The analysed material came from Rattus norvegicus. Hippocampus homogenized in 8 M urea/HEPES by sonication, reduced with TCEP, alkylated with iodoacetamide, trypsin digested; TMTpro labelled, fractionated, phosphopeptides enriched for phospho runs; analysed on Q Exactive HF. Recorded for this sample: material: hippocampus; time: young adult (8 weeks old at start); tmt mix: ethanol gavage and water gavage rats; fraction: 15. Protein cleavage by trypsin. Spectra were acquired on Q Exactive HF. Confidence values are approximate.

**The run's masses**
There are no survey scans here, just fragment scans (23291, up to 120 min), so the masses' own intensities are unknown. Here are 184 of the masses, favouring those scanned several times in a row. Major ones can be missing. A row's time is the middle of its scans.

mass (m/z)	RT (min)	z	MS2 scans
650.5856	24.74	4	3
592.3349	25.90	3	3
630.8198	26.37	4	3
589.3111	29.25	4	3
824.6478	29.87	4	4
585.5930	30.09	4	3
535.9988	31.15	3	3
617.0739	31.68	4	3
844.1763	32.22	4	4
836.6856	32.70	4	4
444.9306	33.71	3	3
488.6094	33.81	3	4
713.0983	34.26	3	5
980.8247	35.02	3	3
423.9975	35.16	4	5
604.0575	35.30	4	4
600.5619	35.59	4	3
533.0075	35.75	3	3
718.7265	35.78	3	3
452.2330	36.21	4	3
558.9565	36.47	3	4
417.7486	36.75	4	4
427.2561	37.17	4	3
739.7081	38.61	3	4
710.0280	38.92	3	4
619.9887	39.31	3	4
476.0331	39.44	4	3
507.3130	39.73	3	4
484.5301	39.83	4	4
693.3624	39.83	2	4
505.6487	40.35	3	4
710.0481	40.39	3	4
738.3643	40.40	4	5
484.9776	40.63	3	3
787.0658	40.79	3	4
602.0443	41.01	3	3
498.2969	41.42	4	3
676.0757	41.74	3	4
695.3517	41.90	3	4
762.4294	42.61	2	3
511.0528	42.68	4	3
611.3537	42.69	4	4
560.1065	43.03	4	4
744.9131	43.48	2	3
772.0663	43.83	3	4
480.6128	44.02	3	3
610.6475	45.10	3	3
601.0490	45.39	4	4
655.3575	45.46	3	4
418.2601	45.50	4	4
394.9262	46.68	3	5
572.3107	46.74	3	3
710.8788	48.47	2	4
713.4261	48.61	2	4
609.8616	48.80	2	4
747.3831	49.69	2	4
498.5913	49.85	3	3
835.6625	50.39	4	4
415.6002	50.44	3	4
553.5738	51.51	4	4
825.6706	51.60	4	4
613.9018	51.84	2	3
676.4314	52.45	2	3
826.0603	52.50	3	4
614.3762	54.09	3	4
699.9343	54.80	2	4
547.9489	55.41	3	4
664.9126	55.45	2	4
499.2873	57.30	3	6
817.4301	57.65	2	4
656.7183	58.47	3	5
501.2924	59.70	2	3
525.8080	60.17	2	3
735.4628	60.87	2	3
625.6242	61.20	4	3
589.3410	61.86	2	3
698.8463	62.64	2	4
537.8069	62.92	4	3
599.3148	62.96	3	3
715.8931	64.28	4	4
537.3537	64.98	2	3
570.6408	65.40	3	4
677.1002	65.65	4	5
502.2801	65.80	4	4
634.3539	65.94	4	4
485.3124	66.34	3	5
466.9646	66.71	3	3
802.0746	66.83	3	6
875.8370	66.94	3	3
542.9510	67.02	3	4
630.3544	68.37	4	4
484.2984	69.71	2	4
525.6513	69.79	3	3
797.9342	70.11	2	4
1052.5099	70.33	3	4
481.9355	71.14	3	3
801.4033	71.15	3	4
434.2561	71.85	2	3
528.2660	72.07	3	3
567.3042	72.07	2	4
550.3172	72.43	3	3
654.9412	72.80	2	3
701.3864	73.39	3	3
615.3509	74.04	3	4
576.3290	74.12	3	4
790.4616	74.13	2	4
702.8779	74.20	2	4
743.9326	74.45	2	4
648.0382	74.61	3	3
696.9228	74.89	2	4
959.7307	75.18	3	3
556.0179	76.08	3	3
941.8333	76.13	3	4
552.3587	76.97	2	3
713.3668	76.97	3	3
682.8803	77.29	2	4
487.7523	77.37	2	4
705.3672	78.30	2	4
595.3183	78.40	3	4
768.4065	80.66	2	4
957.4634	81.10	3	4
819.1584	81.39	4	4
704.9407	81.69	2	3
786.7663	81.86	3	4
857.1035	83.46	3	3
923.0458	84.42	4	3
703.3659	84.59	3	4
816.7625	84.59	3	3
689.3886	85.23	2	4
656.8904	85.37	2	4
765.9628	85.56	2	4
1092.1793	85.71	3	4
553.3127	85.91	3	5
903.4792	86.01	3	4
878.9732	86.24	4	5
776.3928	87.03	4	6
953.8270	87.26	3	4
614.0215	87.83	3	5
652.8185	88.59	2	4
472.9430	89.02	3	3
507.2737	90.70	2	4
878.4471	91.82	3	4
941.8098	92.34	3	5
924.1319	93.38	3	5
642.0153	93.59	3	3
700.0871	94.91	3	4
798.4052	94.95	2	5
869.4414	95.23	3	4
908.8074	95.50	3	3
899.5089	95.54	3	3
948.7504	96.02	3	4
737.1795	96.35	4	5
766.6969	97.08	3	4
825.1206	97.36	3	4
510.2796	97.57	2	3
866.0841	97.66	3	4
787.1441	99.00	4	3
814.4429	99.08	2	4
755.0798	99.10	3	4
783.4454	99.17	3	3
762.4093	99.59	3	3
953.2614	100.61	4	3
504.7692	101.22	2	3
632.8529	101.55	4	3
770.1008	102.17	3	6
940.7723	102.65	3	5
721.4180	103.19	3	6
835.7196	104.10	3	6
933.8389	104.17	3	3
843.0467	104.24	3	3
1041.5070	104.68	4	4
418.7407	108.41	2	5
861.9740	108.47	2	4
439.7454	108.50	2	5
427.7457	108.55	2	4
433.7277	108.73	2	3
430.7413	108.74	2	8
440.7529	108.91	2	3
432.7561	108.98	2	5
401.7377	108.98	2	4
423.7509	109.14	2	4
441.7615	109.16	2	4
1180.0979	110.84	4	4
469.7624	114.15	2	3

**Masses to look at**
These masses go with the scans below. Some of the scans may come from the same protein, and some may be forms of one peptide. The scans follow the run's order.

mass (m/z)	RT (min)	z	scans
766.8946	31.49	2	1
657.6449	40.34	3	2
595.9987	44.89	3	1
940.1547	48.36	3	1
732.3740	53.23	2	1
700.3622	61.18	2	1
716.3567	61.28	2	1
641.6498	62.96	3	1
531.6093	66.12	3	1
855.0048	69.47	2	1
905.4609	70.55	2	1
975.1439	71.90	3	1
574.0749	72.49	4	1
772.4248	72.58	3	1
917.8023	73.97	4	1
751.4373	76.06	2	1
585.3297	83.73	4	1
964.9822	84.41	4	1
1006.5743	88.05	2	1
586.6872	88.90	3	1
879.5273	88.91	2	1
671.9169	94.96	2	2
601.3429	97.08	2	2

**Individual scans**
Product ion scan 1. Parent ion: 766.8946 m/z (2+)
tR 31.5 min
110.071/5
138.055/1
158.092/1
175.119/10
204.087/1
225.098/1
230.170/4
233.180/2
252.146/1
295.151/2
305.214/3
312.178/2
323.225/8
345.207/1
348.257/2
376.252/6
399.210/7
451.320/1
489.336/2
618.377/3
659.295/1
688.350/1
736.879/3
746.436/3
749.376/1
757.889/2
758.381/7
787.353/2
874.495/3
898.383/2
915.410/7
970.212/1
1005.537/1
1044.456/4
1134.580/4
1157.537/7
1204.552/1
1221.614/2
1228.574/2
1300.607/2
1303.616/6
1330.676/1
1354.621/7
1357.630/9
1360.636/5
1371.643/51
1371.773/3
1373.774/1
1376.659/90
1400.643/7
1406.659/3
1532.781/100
Explained peaks: {"110.071": "immonium H", "158.092": "y1-NH3", "175.119": "y1", "295.151": "y2-NH3", "305.214": "whole tag", "312.178": "y2", "348.257": "a1", "376.252": "b1", "399.210": "y3", "489.336": "b2", "618.377": "b3", "659.295": "y5", "746.436": "b4", "757.889": "precursor-H2O++", "758.381": "precursor-NH3++", "787.353": "y6", "874.495": "b5", "898.383": "y7-NH3", "915.410": "y7", "1005.537": "b6", "1044.456": "y8", "1134.580": "b7", "1157.537": "y9", "1221.614": "b8", "1532.781": "precursor"}
Proposed sequence: [+304.2071]-ALEQQMESHR (almost certain, 99%)

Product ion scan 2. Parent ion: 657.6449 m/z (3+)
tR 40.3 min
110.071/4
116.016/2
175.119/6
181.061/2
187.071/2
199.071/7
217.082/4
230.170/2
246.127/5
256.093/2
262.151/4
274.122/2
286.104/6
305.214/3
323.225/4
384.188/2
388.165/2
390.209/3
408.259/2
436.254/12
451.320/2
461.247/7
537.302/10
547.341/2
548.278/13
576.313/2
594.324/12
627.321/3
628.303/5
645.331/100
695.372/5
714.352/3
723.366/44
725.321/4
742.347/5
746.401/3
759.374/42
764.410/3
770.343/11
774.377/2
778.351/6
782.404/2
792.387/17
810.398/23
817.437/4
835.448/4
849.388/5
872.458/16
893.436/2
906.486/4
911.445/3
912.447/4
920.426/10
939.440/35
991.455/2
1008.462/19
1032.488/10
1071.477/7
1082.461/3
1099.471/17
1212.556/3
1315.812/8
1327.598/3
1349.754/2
Explained peaks: {"175.119": "y1", "187.071": "internal GE", "199.071": "internal ES-H2O", "217.082": "internal ES", "246.127": "internal C[+57.0215]L-CO", "262.151": "y2", "274.122": "internal C[+57.0215]L", "305.214": "whole tag", "384.188": "internal PSAQ", "388.165": "internal C[+57.0215]LN", "390.209": "y3", "408.259": "a1", "436.254": "b1", "461.247": "y4", "537.302": "b2", "548.278": "y5", "576.313": "b3-H2O", "594.324": "b3", "627.321": "y6-H2O", "628.303": "y6-NH3", "645.331": "y6", "695.372": "a4", "723.366": "b4", "742.347": "y7-NH3", "759.374": "y7", "782.404": "a5", "792.387": "b5-H2O", "810.398": "b5", "872.458": "y8", "911.445": "a6", "939.440": "b6", "1032.488": "y9", "1071.477": "a7", "1099.471": "b7", "1212.556": "b8"}
Proposed sequence: [+304.2071]-MTGESEC[+57.0215]LNPSAQSR (almost certain, 99%)

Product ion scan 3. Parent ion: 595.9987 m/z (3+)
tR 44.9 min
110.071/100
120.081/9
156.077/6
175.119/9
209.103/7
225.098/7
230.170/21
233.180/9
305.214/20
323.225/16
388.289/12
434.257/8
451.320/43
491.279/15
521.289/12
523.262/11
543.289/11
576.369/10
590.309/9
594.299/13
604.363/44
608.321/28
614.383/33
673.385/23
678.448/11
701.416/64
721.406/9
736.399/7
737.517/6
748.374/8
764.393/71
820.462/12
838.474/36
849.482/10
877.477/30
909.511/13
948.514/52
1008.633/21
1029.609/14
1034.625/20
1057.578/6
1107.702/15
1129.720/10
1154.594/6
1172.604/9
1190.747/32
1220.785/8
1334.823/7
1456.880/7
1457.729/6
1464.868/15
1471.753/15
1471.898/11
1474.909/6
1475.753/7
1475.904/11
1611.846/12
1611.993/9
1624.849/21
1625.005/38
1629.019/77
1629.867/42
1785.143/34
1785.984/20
Explained peaks: {"110.071": "immonium H", "209.103": "internal AH", "225.098": "internal HS", "305.214": "whole tag", "434.257": "b1", "451.320": "y1", "491.279": "b2", "543.289": "b7++", "576.369": "a3", "604.363": "b3", "614.383": "y2", "701.416": "y3", "736.399": "a4", "764.393": "b4", "820.462": "y4-H2O", "838.474": "y4", "849.482": "a5", "877.477": "b5", "909.511": "y5", "948.514": "b6", "1154.594": "b8-H2O", "1172.604": "b8", "1785.984": "precursor"}
Proposed sequence: [+304.2071]-EGIC[+57.0215]IAHSYK[+304.2071] (almost certain, 99%)

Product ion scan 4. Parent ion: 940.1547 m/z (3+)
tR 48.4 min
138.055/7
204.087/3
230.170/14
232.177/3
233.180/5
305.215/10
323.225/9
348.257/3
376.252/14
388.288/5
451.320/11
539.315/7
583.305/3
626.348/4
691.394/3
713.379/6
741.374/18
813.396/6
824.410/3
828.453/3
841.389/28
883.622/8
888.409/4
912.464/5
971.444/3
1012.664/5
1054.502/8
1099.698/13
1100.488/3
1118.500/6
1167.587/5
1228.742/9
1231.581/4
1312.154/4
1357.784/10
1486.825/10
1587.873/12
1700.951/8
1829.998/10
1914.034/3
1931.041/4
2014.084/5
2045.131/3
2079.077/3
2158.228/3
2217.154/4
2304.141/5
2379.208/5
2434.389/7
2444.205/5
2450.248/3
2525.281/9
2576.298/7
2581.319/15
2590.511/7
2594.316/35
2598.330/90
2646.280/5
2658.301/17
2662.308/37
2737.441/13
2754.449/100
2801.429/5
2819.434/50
Explained peaks: {"305.215": "whole tag", "348.257": "a1", "376.252": "b1", "451.320": "y1", "539.315": "b2", "626.348": "b3", "713.379": "a4", "741.374": "b4", "824.410": "b5-CH4SO", "883.622": "y2", "888.409": "b5", "971.444": "b6-H2O", "1012.664": "y3", "1054.502": "b7-CH4SO", "1099.698": "y4", "1100.488": "b7-H2O", "1118.500": "b7", "1167.587": "b8-CH4SO", "1228.742": "y5", "1231.581": "b8", "1357.784": "y6", "1486.825": "y7", "1587.873": "y8", "1700.951": "y9", "1829.998": "y10", "1914.034": "y11-NH3", "1931.041": "y11", "2014.084": "y12-CH4SO", "2304.141": "b15-CH4SO", "2379.208": "y15-CH4SO"}
Proposed sequence: [+304.2071]-AYSDM[+15.9949]TELTEEESEK[+304.2071]K[+304.2071] (almost certain, 99%)

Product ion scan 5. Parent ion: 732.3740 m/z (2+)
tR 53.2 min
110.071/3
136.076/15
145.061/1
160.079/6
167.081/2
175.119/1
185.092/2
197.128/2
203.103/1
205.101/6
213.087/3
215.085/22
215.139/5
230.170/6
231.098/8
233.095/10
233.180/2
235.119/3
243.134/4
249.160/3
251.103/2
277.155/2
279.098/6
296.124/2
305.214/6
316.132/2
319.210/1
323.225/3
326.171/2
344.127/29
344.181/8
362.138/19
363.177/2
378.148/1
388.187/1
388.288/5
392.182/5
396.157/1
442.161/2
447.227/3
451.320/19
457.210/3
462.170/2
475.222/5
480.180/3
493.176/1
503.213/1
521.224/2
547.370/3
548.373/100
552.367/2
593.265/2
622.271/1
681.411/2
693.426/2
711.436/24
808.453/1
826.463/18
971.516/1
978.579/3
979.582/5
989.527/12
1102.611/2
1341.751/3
Explained peaks: {"136.076": "immonium Y", "203.103": "internal TE-CO", "205.101": "a2", "213.087": "internal TE-H2O", "215.085": "b2-H2O", "215.139": "internal EL-CO", "231.098": "internal TE", "233.095": "b2", "243.134": "internal EL", "249.160": "internal LY-CO", "251.103": "internal YD-CO", "277.155": "internal LY", "279.098": "internal YD", "305.214": "whole tag", "326.171": "internal TEL-H2O", "344.127": "b3-H2O", "344.181": "internal TEL", "362.138": "b3", "392.182": "internal LYD", "442.161": "internal YDY", "447.227": "a4", "451.320": "y1", "457.210": "b4-H2O", "475.222": "b4", "521.224": "internal ELYD", "548.373": "y2", "693.426": "y3-H2O", "711.436": "y3", "808.453": "y4-H2O", "826.463": "y4", "971.516": "y5-H2O", "989.527": "y5", "1102.611": "y6"}
Proposed sequence: MTELYDYPK[+304.2071] (almost certain, 99%)

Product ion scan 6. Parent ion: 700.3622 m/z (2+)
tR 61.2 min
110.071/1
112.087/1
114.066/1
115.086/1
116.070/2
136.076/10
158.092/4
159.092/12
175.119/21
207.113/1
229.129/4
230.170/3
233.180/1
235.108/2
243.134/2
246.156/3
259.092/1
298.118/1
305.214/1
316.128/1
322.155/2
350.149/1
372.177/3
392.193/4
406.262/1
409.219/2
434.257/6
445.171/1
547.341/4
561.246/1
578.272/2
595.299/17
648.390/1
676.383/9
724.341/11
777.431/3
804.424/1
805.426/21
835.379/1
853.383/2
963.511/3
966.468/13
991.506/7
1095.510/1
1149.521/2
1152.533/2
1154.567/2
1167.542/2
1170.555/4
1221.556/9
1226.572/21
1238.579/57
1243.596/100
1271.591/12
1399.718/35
Explained peaks: {"112.087": "immonium R-NH3", "136.076": "immonium Y", "158.092": "y1-NH3", "159.092": "immonium W", "175.119": "y1", "229.129": "y2-NH3", "246.156": "y2", "305.214": "whole tag", "372.177": "internal LEE", "392.193": "y3-NH3", "406.262": "a1", "409.219": "y3", "434.257": "b1", "445.171": "internal EEW", "547.341": "b2", "578.272": "y4-NH3", "595.299": "y4", "648.390": "a3", "676.383": "b3", "724.341": "y5", "777.431": "a4", "805.426": "b4", "835.379": "y6-H2O", "853.383": "y6", "963.511": "a5", "966.468": "y7", "991.506": "b5", "1154.567": "b6", "1399.718": "precursor"}
Proposed sequence: [+304.2071]-ELEEWYAR (almost certain, 99%)

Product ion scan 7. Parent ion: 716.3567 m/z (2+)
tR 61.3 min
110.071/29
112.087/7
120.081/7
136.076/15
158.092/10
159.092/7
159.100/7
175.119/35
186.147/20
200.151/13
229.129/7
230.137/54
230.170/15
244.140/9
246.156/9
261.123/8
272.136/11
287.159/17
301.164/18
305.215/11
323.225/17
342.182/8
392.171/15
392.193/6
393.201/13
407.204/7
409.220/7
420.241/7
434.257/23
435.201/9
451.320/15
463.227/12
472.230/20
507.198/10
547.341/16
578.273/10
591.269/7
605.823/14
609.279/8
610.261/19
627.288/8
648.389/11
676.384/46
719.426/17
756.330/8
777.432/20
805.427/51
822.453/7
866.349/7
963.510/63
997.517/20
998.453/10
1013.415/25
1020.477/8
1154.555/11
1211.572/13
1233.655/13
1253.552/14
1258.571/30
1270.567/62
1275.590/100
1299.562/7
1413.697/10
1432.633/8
Relative to scan 6, this peptide measures about 31.99 Da heavier. Recurring here: scan 6's b1, b2, b3, b4, y1, y2 and y3. Moved by the same mass: scan 6's y4 to 627.288, y5 to 756.330, y7 to 998.453.
Explained peaks: {"112.087": "immonium R-NH3", "136.076": "immonium Y", "158.092": "y1-NH3", "159.092": "immonium W", "175.119": "y1", "229.129": "y2-NH3", "246.156": "y2", "305.215": "whole tag", "392.193": "y3-NH3", "409.220": "y3", "434.257": "b1", "547.341": "b2", "609.279": "y4-H2O", "610.261": "y4-NH3", "627.288": "y4", "648.389": "a3", "676.384": "b3", "756.330": "y5", "777.432": "a4", "805.427": "b4", "998.453": "y7"}
Proposed sequence: [+304.2071]-ELEEW[+31.9898]YAR (highly likely, 90%)

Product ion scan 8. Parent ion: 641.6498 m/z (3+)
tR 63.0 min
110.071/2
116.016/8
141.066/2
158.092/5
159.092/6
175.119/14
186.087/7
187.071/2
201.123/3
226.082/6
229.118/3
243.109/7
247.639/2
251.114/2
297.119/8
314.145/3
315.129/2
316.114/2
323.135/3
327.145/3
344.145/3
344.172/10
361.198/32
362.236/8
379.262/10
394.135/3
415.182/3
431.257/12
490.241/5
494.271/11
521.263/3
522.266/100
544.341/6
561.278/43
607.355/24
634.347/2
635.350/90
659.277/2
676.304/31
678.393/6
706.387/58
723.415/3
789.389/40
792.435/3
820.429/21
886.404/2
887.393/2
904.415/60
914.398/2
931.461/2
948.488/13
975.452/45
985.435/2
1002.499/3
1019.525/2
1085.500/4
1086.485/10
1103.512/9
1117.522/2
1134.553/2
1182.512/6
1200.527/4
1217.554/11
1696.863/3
Explained peaks: {"158.092": "y1-NH3", "159.092": "immonium W", "175.119": "y1", "186.087": "internal AN", "187.071": "internal AD", "201.123": "internal DL-CO", "229.118": "internal DL", "243.109": "internal NQ", "314.145": "internal ANQ", "315.129": "internal QAD", "316.114": "internal DAE", "344.145": "internal DLD", "344.172": "y2-NH3", "361.198": "y2", "362.236": "b1", "415.182": "internal ADLD", "490.241": "y3", "494.271": "a2", "522.266": "b2", "561.278": "y4", "607.355": "a3", "635.350": "b3", "659.277": "y5-NH3", "676.304": "y5", "678.393": "a4", "706.387": "b4", "789.389": "y6", "792.435": "a5", "820.429": "b5", "886.404": "y7-H2O", "887.393": "y7-NH3", "904.415": "y7", "931.461": "b6-NH3", "948.488": "b6", "975.452": "y8", "1002.499": "b7-NH3", "1019.525": "b7", "1085.500": "y9-H2O", "1086.485": "y9-NH3", "1103.512": "y9", "1117.522": "b8-NH3", "1134.553": "b8", "1200.527": "y10-NH3", "1217.554": "y10"}
Proposed sequence: [+304.2071]-GC[+57.0215]LANQADLDAEWR (almost certain, 99%)

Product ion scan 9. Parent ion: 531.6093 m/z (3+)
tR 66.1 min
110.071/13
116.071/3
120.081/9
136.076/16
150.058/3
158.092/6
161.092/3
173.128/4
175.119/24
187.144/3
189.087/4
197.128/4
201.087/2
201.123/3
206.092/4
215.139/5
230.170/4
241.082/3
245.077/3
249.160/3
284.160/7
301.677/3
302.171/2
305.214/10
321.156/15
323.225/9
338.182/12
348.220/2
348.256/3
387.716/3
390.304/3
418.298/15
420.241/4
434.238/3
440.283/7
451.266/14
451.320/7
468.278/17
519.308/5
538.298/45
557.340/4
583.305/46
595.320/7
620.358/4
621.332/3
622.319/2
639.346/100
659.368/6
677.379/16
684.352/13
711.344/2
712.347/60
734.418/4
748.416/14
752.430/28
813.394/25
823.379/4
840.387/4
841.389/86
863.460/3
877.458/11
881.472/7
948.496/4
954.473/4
Explained peaks: {"136.076": "immonium Y", "158.092": "y1-NH3", "161.092": "internal TS-CO", "173.128": "internal SL-CO", "175.119": "y1", "187.144": "internal IT-CO", "189.087": "internal TS", "197.128": "internal IT-H2O", "201.123": "internal SL", "215.139": "internal IT", "245.077": "internal DE", "284.160": "internal ITS-H2O", "302.171": "internal ITS", "305.214": "whole tag", "321.156": "y2-NH3", "338.182": "y2", "434.238": "y3-NH3", "440.283": "a1", "451.266": "y3", "468.278": "b1", "538.298": "y4", "583.305": "b2", "621.332": "y5-H2O", "622.319": "y5-NH3", "639.346": "y5", "684.352": "a3", "712.347": "b3", "734.418": "y6-H2O", "752.430": "y6", "813.394": "a4", "823.379": "b4-H2O", "841.389": "b4", "863.460": "y7-H2O", "881.472": "y7", "954.473": "b5"}
Proposed sequence: [+304.2071]-YDEEITSLYR (almost certain, 99%)

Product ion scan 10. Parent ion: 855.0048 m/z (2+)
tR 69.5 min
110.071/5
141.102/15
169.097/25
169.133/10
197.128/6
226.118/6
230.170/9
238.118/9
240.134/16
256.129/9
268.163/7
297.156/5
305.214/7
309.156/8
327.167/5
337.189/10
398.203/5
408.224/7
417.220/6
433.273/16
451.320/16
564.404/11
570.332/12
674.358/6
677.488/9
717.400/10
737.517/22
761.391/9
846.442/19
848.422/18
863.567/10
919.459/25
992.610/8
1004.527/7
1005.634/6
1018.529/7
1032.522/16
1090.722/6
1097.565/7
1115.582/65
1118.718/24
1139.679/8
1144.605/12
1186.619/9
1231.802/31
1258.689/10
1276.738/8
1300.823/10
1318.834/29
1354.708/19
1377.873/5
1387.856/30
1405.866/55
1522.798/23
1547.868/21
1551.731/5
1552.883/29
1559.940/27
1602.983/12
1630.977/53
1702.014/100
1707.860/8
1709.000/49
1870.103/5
Explained peaks: {"110.071": "immonium H", "305.214": "whole tag", "433.273": "b1", "451.320": "y1", "564.404": "y2", "570.332": "b2", "677.488": "y3", "717.400": "b3", "846.442": "b4", "863.567": "y4", "992.610": "y5", "1004.527": "a5", "1032.522": "b5", "1139.679": "y6", "1258.689": "b7", "1276.738": "y7", "1709.000": "precursor"}
Proposed sequence: [+304.2071]-QHFEWLLK[+304.2071] (highly likely, 90%)

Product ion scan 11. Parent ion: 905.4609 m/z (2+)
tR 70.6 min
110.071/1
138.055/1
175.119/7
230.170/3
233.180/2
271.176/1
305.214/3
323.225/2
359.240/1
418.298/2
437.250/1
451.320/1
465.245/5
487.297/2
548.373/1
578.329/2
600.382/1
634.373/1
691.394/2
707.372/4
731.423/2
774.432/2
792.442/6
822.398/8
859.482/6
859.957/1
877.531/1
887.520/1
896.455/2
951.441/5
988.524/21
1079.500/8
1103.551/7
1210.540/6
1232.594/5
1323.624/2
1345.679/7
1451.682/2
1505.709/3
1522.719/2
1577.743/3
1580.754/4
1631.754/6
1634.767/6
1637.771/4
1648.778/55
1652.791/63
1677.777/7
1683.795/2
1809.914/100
Explained peaks: {"175.119": "y1", "271.176": "y2-NH3", "305.214": "whole tag", "359.240": "y3", "437.250": "a1", "465.245": "b1", "487.297": "y4", "578.329": "b2", "600.382": "y5", "707.372": "b3", "731.423": "y6", "822.398": "b4", "859.482": "y7", "896.455": "precursor-H2O++", "951.441": "b5", "988.524": "y8", "1079.500": "b6", "1103.551": "y9", "1210.540": "b7", "1232.594": "y10", "1323.624": "b8", "1345.679": "y11", "1451.682": "b9", "1522.719": "b10", "1809.914": "precursor"}
Proposed sequence: [+304.2071]-C[+57.0215]LEDEQMLQAIR (almost certain, 99%)

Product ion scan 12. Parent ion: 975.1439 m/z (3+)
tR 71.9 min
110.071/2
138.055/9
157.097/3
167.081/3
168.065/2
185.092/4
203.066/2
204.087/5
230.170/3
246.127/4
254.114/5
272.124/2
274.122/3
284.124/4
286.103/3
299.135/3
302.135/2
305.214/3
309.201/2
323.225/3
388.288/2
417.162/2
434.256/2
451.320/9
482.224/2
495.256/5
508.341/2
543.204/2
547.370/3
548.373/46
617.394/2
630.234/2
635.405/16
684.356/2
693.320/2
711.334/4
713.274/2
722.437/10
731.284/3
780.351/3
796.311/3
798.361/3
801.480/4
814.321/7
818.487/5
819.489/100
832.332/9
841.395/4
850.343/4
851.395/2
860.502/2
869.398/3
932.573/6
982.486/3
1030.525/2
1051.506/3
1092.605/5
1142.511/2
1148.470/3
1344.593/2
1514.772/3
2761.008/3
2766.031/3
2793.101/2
Explained peaks: {"157.097": "internal SP-CO", "167.081": "internal SP-H2O", "185.092": "internal SP", "203.066": "b2", "246.127": "internal LC[+57.0215]-CO", "254.114": "internal PSS-H2O", "272.124": "internal PSS", "274.122": "internal LC[+57.0215]", "284.124": "b3-H2O", "299.135": "internal PNS", "302.135": "b3", "305.214": "whole tag", "309.201": "y3-H2O++", "417.162": "b4", "451.320": "y1", "495.256": "internal PNSPV", "543.204": "b6-H2O", "548.373": "y2", "617.394": "y3-H2O", "630.234": "b7-H2O", "635.405": "y3", "722.437": "y4", "731.284": "b8-H2O", "801.480": "y5-H2O", "819.489": "y5", "832.332": "b9-H2O", "850.343": "b9", "932.573": "y6", "1092.605": "y7", "1148.470": "b12", "1344.593": "b14"}
Proposed sequence: DSVDSGSTTPNSPVSESALC[+57.0215]IPSSPK[+304.2071] (almost certain, 99%)

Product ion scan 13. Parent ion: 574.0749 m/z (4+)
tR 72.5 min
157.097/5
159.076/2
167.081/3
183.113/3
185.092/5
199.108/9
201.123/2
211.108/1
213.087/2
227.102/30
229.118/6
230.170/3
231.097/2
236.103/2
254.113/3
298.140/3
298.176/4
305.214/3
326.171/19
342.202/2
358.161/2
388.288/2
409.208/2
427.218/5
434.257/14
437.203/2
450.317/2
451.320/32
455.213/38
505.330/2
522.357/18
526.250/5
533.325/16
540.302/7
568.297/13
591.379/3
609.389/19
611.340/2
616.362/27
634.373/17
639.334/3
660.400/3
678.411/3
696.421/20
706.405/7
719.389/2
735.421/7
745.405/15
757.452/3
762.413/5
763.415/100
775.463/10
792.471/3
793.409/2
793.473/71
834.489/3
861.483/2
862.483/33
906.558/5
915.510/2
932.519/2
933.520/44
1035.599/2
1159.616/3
Explained peaks: {"157.097": "internal PS-CO", "159.076": "internal SA", "167.081": "internal PS-H2O", "183.113": "internal VT-H2O", "185.092": "internal PS", "199.108": "internal PE-CO", "201.123": "internal VT", "211.108": "internal EV-H2O", "213.087": "internal TE-H2O", "227.102": "internal PE", "229.118": "internal EV", "231.097": "internal TE", "298.140": "internal APE", "298.176": "internal IPS", "305.214": "whole tag", "326.171": "internal PEV", "342.202": "internal VEI", "358.161": "internal EVE", "427.218": "internal EIPS", "434.257": "b1", "451.320": "y1", "455.213": "internal PEVE", "505.330": "a2", "522.357": "y2", "533.325": "b2", "568.297": "internal PEVEI", "591.379": "y3-H2O", "609.389": "y3", "616.362": "b3-H2O", "634.373": "b3", "678.411": "y4-H2O", "696.421": "y4", "735.421": "a4", "745.405": "b4-H2O", "763.415": "b4", "775.463": "y5-H2O", "793.473": "y5", "834.489": "a5", "862.483": "b5", "906.558": "y6", "915.510": "b6-H2O", "933.520": "b6", "1035.599": "y7", "1159.616": "b8"}
Proposed sequence: [+304.2071]-EVTEVAPEVEIPSSAK[+304.2071] (almost certain, 99%)

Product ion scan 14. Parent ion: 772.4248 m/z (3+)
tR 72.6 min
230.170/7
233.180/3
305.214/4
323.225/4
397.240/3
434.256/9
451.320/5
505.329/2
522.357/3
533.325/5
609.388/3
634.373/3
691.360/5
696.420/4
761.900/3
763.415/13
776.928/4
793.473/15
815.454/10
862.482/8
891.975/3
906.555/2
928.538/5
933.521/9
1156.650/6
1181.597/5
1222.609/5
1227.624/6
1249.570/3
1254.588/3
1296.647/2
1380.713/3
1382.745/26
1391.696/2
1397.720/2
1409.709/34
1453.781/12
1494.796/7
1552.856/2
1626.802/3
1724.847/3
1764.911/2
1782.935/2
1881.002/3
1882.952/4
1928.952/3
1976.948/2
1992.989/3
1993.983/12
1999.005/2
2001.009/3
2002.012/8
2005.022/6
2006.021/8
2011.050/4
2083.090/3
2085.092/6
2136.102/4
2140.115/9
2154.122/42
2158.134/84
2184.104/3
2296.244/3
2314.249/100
Against scan 13, the neutral mass is about 21.98 Da heavier. Shared peaks include scan 13's b5, b6, y1, y2, y3, y4, y5 and y6.
Explained peaks: {"305.214": "whole tag", "397.240": "y5++", "434.256": "b1", "451.320": "y1", "505.329": "a2", "522.357": "y2", "533.325": "b2", "609.388": "y3", "634.373": "b3", "696.420": "y4", "763.415": "b4", "776.928": "y12++", "793.473": "y5", "862.482": "b5", "891.975": "y14++", "906.555": "y6", "933.521": "b6", "1156.650": "y8", "1382.745": "y10", "1391.696": "b10-H2O", "1409.709": "b10", "1453.781": "y11", "1552.856": "y12", "1782.935": "y14"}
Proposed sequence: [+304.2071]-EVTEVAPEVEIPSSAK[+304.2071] with a sodium ion in place of a proton (+21.982 Da) (unlocalised) (highly likely, 90%)

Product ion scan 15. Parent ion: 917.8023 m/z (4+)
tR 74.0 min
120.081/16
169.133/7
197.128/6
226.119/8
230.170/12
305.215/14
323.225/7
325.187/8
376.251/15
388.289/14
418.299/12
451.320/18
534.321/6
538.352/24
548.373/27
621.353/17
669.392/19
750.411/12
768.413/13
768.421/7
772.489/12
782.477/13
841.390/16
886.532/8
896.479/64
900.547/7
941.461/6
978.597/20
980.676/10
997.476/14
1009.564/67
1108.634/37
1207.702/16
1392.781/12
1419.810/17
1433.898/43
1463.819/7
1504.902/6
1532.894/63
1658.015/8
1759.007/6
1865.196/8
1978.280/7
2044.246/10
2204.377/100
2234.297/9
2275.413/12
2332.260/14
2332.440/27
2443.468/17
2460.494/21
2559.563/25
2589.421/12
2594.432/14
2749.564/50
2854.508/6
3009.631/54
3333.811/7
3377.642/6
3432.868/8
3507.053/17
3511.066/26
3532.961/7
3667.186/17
Explained peaks: {"120.081": "immonium F", "226.119": "internal GAP", "305.215": "whole tag", "451.320": "y1", "534.321": "b2", "548.373": "y2", "621.353": "b3", "750.411": "b4-H2O", "768.421": "b4", "772.489": "internal PELK[+304.2071]", "886.532": "internal PNEIK[+304.2071]", "896.479": "b5", "980.676": "y3", "1009.564": "b6", "1108.634": "b7", "1207.702": "b8", "1392.781": "b10", "1433.898": "y7", "1463.819": "b11", "2443.468": "y14-H2O"}
Proposed sequence: [+304.2071]-TQSFQLVVQGAPELK[+304.2071]PNEIK[+304.2071]PK[+304.2071] (almost certain, 99%)

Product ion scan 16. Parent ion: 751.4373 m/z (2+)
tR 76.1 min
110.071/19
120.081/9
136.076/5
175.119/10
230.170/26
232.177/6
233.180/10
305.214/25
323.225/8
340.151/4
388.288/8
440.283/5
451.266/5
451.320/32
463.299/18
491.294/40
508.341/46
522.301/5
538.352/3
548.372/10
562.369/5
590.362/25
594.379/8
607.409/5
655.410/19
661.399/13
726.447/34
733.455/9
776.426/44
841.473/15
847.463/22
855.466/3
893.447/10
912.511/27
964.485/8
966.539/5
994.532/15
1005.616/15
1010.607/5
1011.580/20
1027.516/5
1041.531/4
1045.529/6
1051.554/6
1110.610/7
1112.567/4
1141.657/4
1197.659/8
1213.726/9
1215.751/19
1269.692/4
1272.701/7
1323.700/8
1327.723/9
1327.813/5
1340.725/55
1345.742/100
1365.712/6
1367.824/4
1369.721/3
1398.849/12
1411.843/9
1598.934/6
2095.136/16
Explained peaks: {"120.081": "immonium F", "305.214": "whole tag", "451.320": "y1", "463.299": "a1", "491.294": "b1", "508.341": "y2", "562.369": "a2", "590.362": "b2", "655.410": "y3", "661.399": "b3", "726.447": "y4", "776.426": "b4", "841.473": "y5", "847.463": "b5", "912.511": "y6", "966.539": "a6", "994.532": "b6", "1011.580": "y7", "1051.554": "b7"}
Proposed sequence: [+304.2071]-WVADAFGK[+304.2071] (almost certain, 99%)

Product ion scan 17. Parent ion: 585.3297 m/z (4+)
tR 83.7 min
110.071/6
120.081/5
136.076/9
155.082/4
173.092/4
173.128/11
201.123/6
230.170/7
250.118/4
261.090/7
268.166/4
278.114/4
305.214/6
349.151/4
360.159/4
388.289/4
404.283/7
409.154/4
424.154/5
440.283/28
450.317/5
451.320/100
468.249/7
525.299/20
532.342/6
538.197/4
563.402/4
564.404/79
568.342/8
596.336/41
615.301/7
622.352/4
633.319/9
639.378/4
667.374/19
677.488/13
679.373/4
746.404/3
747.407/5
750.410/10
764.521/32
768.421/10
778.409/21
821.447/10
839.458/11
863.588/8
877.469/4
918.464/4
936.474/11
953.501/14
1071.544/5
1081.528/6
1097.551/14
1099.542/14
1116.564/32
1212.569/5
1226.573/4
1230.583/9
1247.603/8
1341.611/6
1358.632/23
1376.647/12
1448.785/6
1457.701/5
Explained peaks: {"136.076": "immonium Y", "155.082": "internal AT-H2O", "173.092": "internal AT", "173.128": "internal SL-CO", "201.123": "internal SL", "250.118": "internal NY-CO", "261.090": "internal ME", "278.114": "internal NY", "305.214": "whole tag", "349.151": "internal ANY", "360.159": "internal MEV", "409.154": "internal NYM", "424.154": "internal YME", "440.283": "a1", "451.320": "y1", "525.299": "b2", "538.197": "internal NYME", "564.404": "y2", "568.342": "a3", "596.336": "b3", "639.378": "a4", "667.374": "b4", "677.488": "y3", "750.410": "b5-H2O", "764.521": "y4", "768.421": "b5", "821.447": "b6-H2O", "839.458": "b6", "863.588": "y5", "936.474": "b7-NH3", "953.501": "b7", "1099.542": "b8-NH3", "1116.564": "b8", "1230.583": "b9-NH3", "1247.603": "b9", "1358.632": "b10-H2O", "1376.647": "b10", "1457.701": "b11-H2O"}
Proposed sequence: [+304.2071]-YGAATANYMEVVSLLK[+304.2071] (almost certain, 99%)

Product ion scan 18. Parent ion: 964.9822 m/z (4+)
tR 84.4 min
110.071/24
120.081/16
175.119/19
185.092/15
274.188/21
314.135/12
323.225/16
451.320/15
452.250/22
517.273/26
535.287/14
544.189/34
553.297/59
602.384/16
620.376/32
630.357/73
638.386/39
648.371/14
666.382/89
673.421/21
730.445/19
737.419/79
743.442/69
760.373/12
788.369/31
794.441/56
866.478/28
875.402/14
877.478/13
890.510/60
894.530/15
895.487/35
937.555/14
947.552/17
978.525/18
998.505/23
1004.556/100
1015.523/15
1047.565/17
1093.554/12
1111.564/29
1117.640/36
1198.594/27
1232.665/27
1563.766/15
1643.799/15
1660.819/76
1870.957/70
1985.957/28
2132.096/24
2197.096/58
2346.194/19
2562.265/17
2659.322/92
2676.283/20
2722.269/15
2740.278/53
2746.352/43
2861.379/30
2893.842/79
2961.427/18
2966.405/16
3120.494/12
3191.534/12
Explained peaks: {"110.071": "immonium H", "120.081": "immonium F", "175.119": "y1", "185.092": "internal SP", "274.188": "y2", "314.135": "internal PTD", "452.250": "b1", "517.273": "y4", "535.287": "b2-H2O", "544.189": "internal PSEDD", "553.297": "b2", "602.384": "b3-CH4SO", "630.357": "y5", "638.386": "a3", "648.371": "b3-H2O", "666.382": "b3", "673.421": "b4-CH4SO", "730.445": "b5-CH4SO", "737.419": "b4", "743.442": "y6", "794.441": "b5", "877.478": "b6-H2O", "890.510": "y7", "895.487": "b6", "978.525": "b7-H2O", "1004.556": "y8", "1047.565": "b8-CH4SO", "1093.554": "b8-H2O", "1111.564": "b8", "1117.640": "y9", "1198.594": "b9", "1232.665": "y10", "1563.766": "y13", "1643.799": "y14-NH3", "1660.819": "y14", "1870.957": "y16", "1985.957": "b16", "2132.096": "b18-CH4SO", "2961.427": "y26", "2966.405": "b25"}
Proposed sequence: [+304.2071]-M[+15.9949]TIAGTTDSPTDVTHHPIPSEDDINFILNEVR selected as M+1 (almost certain, 99%)

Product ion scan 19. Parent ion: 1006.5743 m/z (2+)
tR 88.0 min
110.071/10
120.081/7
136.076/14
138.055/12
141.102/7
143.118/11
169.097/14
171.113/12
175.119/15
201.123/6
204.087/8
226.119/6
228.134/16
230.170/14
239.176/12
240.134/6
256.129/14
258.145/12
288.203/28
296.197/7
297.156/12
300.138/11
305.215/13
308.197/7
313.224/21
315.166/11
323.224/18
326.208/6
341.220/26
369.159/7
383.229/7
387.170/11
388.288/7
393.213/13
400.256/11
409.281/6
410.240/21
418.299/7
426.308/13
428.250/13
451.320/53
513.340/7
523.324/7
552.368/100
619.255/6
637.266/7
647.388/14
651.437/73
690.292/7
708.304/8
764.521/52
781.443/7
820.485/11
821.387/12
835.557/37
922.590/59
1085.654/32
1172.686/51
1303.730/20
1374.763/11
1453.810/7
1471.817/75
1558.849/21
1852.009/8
Explained peaks: {"136.076": "immonium Y", "141.102": "internal PA-CO", "143.118": "a2", "169.097": "internal PA", "171.113": "b2", "201.123": "internal LS", "228.134": "internal GIG", "240.134": "internal GLS-H2O", "256.129": "internal SPA", "258.145": "internal GLS", "300.138": "internal PAM", "305.215": "whole tag", "313.224": "a4", "341.220": "b4", "387.170": "internal SPAM", "451.320": "y1", "523.324": "b6-H2O", "552.368": "y2", "637.266": "internal PAMSYS", "651.437": "y3", "764.521": "y4", "835.557": "y5", "922.590": "y6", "1085.654": "y7", "1172.686": "y8", "1303.730": "y9", "1374.763": "y10", "1453.810": "y11-H2O", "1471.817": "y11", "1558.849": "y12"}
Proposed sequence: IGIGLSPAMSYSALVTK[+304.2071] (almost certain, 98%)

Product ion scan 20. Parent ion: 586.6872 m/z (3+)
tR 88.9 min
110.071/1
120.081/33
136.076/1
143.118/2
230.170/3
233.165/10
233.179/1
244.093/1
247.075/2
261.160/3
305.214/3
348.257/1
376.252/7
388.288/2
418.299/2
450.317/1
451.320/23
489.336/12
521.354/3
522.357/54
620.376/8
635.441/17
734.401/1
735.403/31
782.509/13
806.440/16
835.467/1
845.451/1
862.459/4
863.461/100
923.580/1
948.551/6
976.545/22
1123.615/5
Explained peaks: {"120.081": "immonium F", "233.165": "internal IF-CO", "244.093": "internal DAG", "247.075": "internal MD", "261.160": "internal IF", "305.214": "whole tag", "348.257": "a1", "376.252": "b1", "451.320": "y1", "489.336": "b2", "522.357": "y2", "620.376": "b3", "635.441": "y3", "735.403": "b4", "782.509": "y4", "806.440": "b5", "835.467": "a6", "845.451": "b6-H2O", "863.461": "b6", "948.551": "a7", "976.545": "b7", "1123.615": "b8"}
Proposed sequence: [+304.2071]-AIMDAGIFIAK[+304.2071] (almost certain, 99%)

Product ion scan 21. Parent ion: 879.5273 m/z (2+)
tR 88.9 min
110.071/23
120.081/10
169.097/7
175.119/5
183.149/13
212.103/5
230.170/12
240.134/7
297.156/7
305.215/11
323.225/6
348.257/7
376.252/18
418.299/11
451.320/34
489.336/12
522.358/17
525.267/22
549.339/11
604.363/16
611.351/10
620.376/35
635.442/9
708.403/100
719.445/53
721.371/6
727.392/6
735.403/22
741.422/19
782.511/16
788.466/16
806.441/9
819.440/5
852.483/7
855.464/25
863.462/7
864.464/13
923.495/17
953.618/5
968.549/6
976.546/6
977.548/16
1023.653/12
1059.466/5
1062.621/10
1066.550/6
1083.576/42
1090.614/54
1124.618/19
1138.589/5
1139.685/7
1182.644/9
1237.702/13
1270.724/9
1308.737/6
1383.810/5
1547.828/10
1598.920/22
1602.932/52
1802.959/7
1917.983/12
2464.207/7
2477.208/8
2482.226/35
The same neutral mass as scan 20, in a different charge state and at about the same time. Shared peaks include scan 20's b4, b5, b6, b7, y1, y2, y3 and y4.
Explained peaks: {"120.081": "immonium F", "305.215": "whole tag", "348.257": "a1", "376.252": "b1", "451.320": "y1", "489.336": "b2", "522.358": "y2", "620.376": "b3", "635.442": "y3", "735.403": "b4", "782.511": "y4", "806.441": "b5", "863.462": "b6", "976.546": "b7", "1023.653": "y7"}
Proposed sequence: [+304.2071]-AIMDAGIFIAK[+304.2071] (almost certain, 99%)

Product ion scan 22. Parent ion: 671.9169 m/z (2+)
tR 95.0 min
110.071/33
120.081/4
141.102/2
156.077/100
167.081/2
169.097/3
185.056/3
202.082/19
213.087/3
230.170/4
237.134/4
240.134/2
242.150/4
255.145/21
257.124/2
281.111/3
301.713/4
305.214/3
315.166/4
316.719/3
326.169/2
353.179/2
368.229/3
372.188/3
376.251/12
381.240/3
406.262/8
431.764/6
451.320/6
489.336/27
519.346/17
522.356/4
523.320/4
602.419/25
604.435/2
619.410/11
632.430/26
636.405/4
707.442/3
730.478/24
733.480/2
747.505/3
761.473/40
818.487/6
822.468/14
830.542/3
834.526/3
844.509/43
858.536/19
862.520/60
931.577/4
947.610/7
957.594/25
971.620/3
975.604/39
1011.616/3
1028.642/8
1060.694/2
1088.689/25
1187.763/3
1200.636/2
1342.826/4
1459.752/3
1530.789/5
Explained peaks: {"110.071": "immonium H", "156.077": "y1", "237.134": "y2-H2O", "255.145": "y2", "305.214": "whole tag", "368.229": "y3", "406.262": "b1", "519.346": "b2", "604.435": "a3", "632.430": "b3", "733.480": "a4", "761.473": "b4", "834.526": "a5", "844.509": "b5-H2O", "862.520": "b5", "947.610": "a6", "957.594": "b6-H2O", "975.604": "b6", "1060.694": "a7", "1088.689": "b7", "1187.763": "b8", "1342.826": "precursor"}
Proposed sequence: [+304.2071]-TLLETLLVH (almost certain, 99%)

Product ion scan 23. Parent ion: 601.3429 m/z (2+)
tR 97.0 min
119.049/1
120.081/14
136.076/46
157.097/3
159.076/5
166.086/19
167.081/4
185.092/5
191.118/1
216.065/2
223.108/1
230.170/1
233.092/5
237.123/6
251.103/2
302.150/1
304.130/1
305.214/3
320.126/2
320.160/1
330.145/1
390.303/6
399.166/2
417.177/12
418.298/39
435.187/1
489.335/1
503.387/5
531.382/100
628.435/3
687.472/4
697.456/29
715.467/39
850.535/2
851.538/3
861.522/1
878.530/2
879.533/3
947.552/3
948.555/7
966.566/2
Explained peaks: {"120.081": "immonium F", "136.076": "immonium Y", "157.097": "internal PS-CO", "159.076": "internal SA", "166.086": "y1", "167.081": "internal PS-H2O", "185.092": "internal PS", "223.108": "internal SY-CO", "233.092": "internal SY-H2O", "237.123": "y2", "251.103": "internal SY", "305.214": "whole tag", "390.303": "a1", "418.298": "b1", "435.187": "internal PSYS", "503.387": "a2", "531.382": "b2", "628.435": "b3", "687.472": "a4", "697.456": "b4-H2O", "715.467": "b4", "850.535": "a5", "878.530": "b5", "947.552": "b6-H2O"}
Proposed sequence: [+304.2071]-LLPSYSAF (almost certain, 99%)

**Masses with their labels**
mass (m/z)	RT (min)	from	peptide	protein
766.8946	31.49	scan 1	[+304.2071]-ALEQQMESHR	Kif5c
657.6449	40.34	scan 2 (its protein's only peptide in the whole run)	[+304.2071]-MTGESEC[+57.0215]LNPSAQSR	Slk (rests on one peptide)
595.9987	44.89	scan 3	[+304.2071]-EGIC[+57.0215]IAHSYK[+304.2071]	Grm5
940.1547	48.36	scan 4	[+304.2071]-AYSDM[+15.9949]TELTEEESEK[+304.2071]K[+304.2071]	Rmdn3
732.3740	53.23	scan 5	MTELYDYPK[+304.2071]	Prep
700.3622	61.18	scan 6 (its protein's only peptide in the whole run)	[+304.2071]-ELEEWYAR	Clta (rests on one peptide)
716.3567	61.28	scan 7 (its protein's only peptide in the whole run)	[+304.2071]-ELEEW[+31.9898]YAR	Clta (rests on one peptide)
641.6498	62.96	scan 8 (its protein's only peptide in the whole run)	[+304.2071]-GC[+57.0215]LANQADLDAEWR	Gpc1 (rests on one peptide)
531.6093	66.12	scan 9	[+304.2071]-YDEEITSLYR	Kif5c
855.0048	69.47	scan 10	[+304.2071]-QHFEWLLK[+304.2071]	Prep
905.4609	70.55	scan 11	[+304.2071]-C[+57.0215]LEDEQMLQAIR	Mtmr7
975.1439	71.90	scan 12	DSVDSGSTTPNSPVSESALC[+57.0215]IPSSPK[+304.2071]	Grm5
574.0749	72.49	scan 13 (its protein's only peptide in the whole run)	[+304.2071]-EVTEVAPEVEIPSSAK[+304.2071]	Map2 (rests on one peptide)
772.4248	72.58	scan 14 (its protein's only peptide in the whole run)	[+304.2071]-EVTEVAPEVEIPSSAK[+304.2071] + a sodium ion in place of a proton (+21.982 Da) (site open)	Map2 (rests on one peptide)
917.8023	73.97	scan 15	[+304.2071]-TQSFQLVVQGAPELK[+304.2071]PNEIK[+304.2071]PK[+304.2071]	Bcam
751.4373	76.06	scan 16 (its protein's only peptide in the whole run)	[+304.2071]-WVADAFGK[+304.2071]	Clcn4 (rests on one peptide)
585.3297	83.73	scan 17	[+304.2071]-YGAATANYMEVVSLLK[+304.2071]	Gpd2
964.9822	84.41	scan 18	[+304.2071]-M[+15.9949]TIAGTTDSPTDVTHHPIPSEDDINFILNEVR selected as M+1	Gpd2
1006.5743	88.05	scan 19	IGIGLSPAMSYSALVTK[+304.2071]	Grm5
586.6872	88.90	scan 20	[+304.2071]-AIMDAGIFIAK[+304.2071]	Mtmr7
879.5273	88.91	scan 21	[+304.2071]-AIMDAGIFIAK[+304.2071]	Mtmr7
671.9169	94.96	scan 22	[+304.2071]-TLLETLLVH	Pcdh1
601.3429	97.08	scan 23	[+304.2071]-LLPSYSAF	Pcdh1

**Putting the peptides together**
- Scans 1 and 9: 2 peptides of Kinesin heavy chain isoform 5C (Kif5c, P56536). These scans cover residues 416-425 and 701-710 of its 955 residues.
- Scans 3, 12 and 19: 3 peptides of Metabotropic glutamate receptor 5 (Grm5, P31424). These scans cover residues 237-246, 648-664 and 1162-1187 of its 1203 residues.
- Scans 5 and 10: 2 peptides of Prolyl endopeptidase (Prep, O70196). These scans cover residues 67-75 and 606-613 of its 710 residues.
- Scans 11, 20 and 21: 2 peptides of Myotubularin related protein 7 (Mtmr7, A0A8I6GGY0). These scans cover residues 240-251 and 339-349 of its 684 residues.
- Scans 17 and 18: 2 peptides of Glycerol-3-phosphate dehydrogenase, mitochondrial (Gpd2, P35571). These scans cover residues 239-254 and 349-380 of its 727 residues.
- Scans 22 and 23: 2 peptides of Protocadherin 1 (Pcdh1, A0A8I5XVV3). These scans cover residues 813-821 and 1180-1187 of its 1231 residues.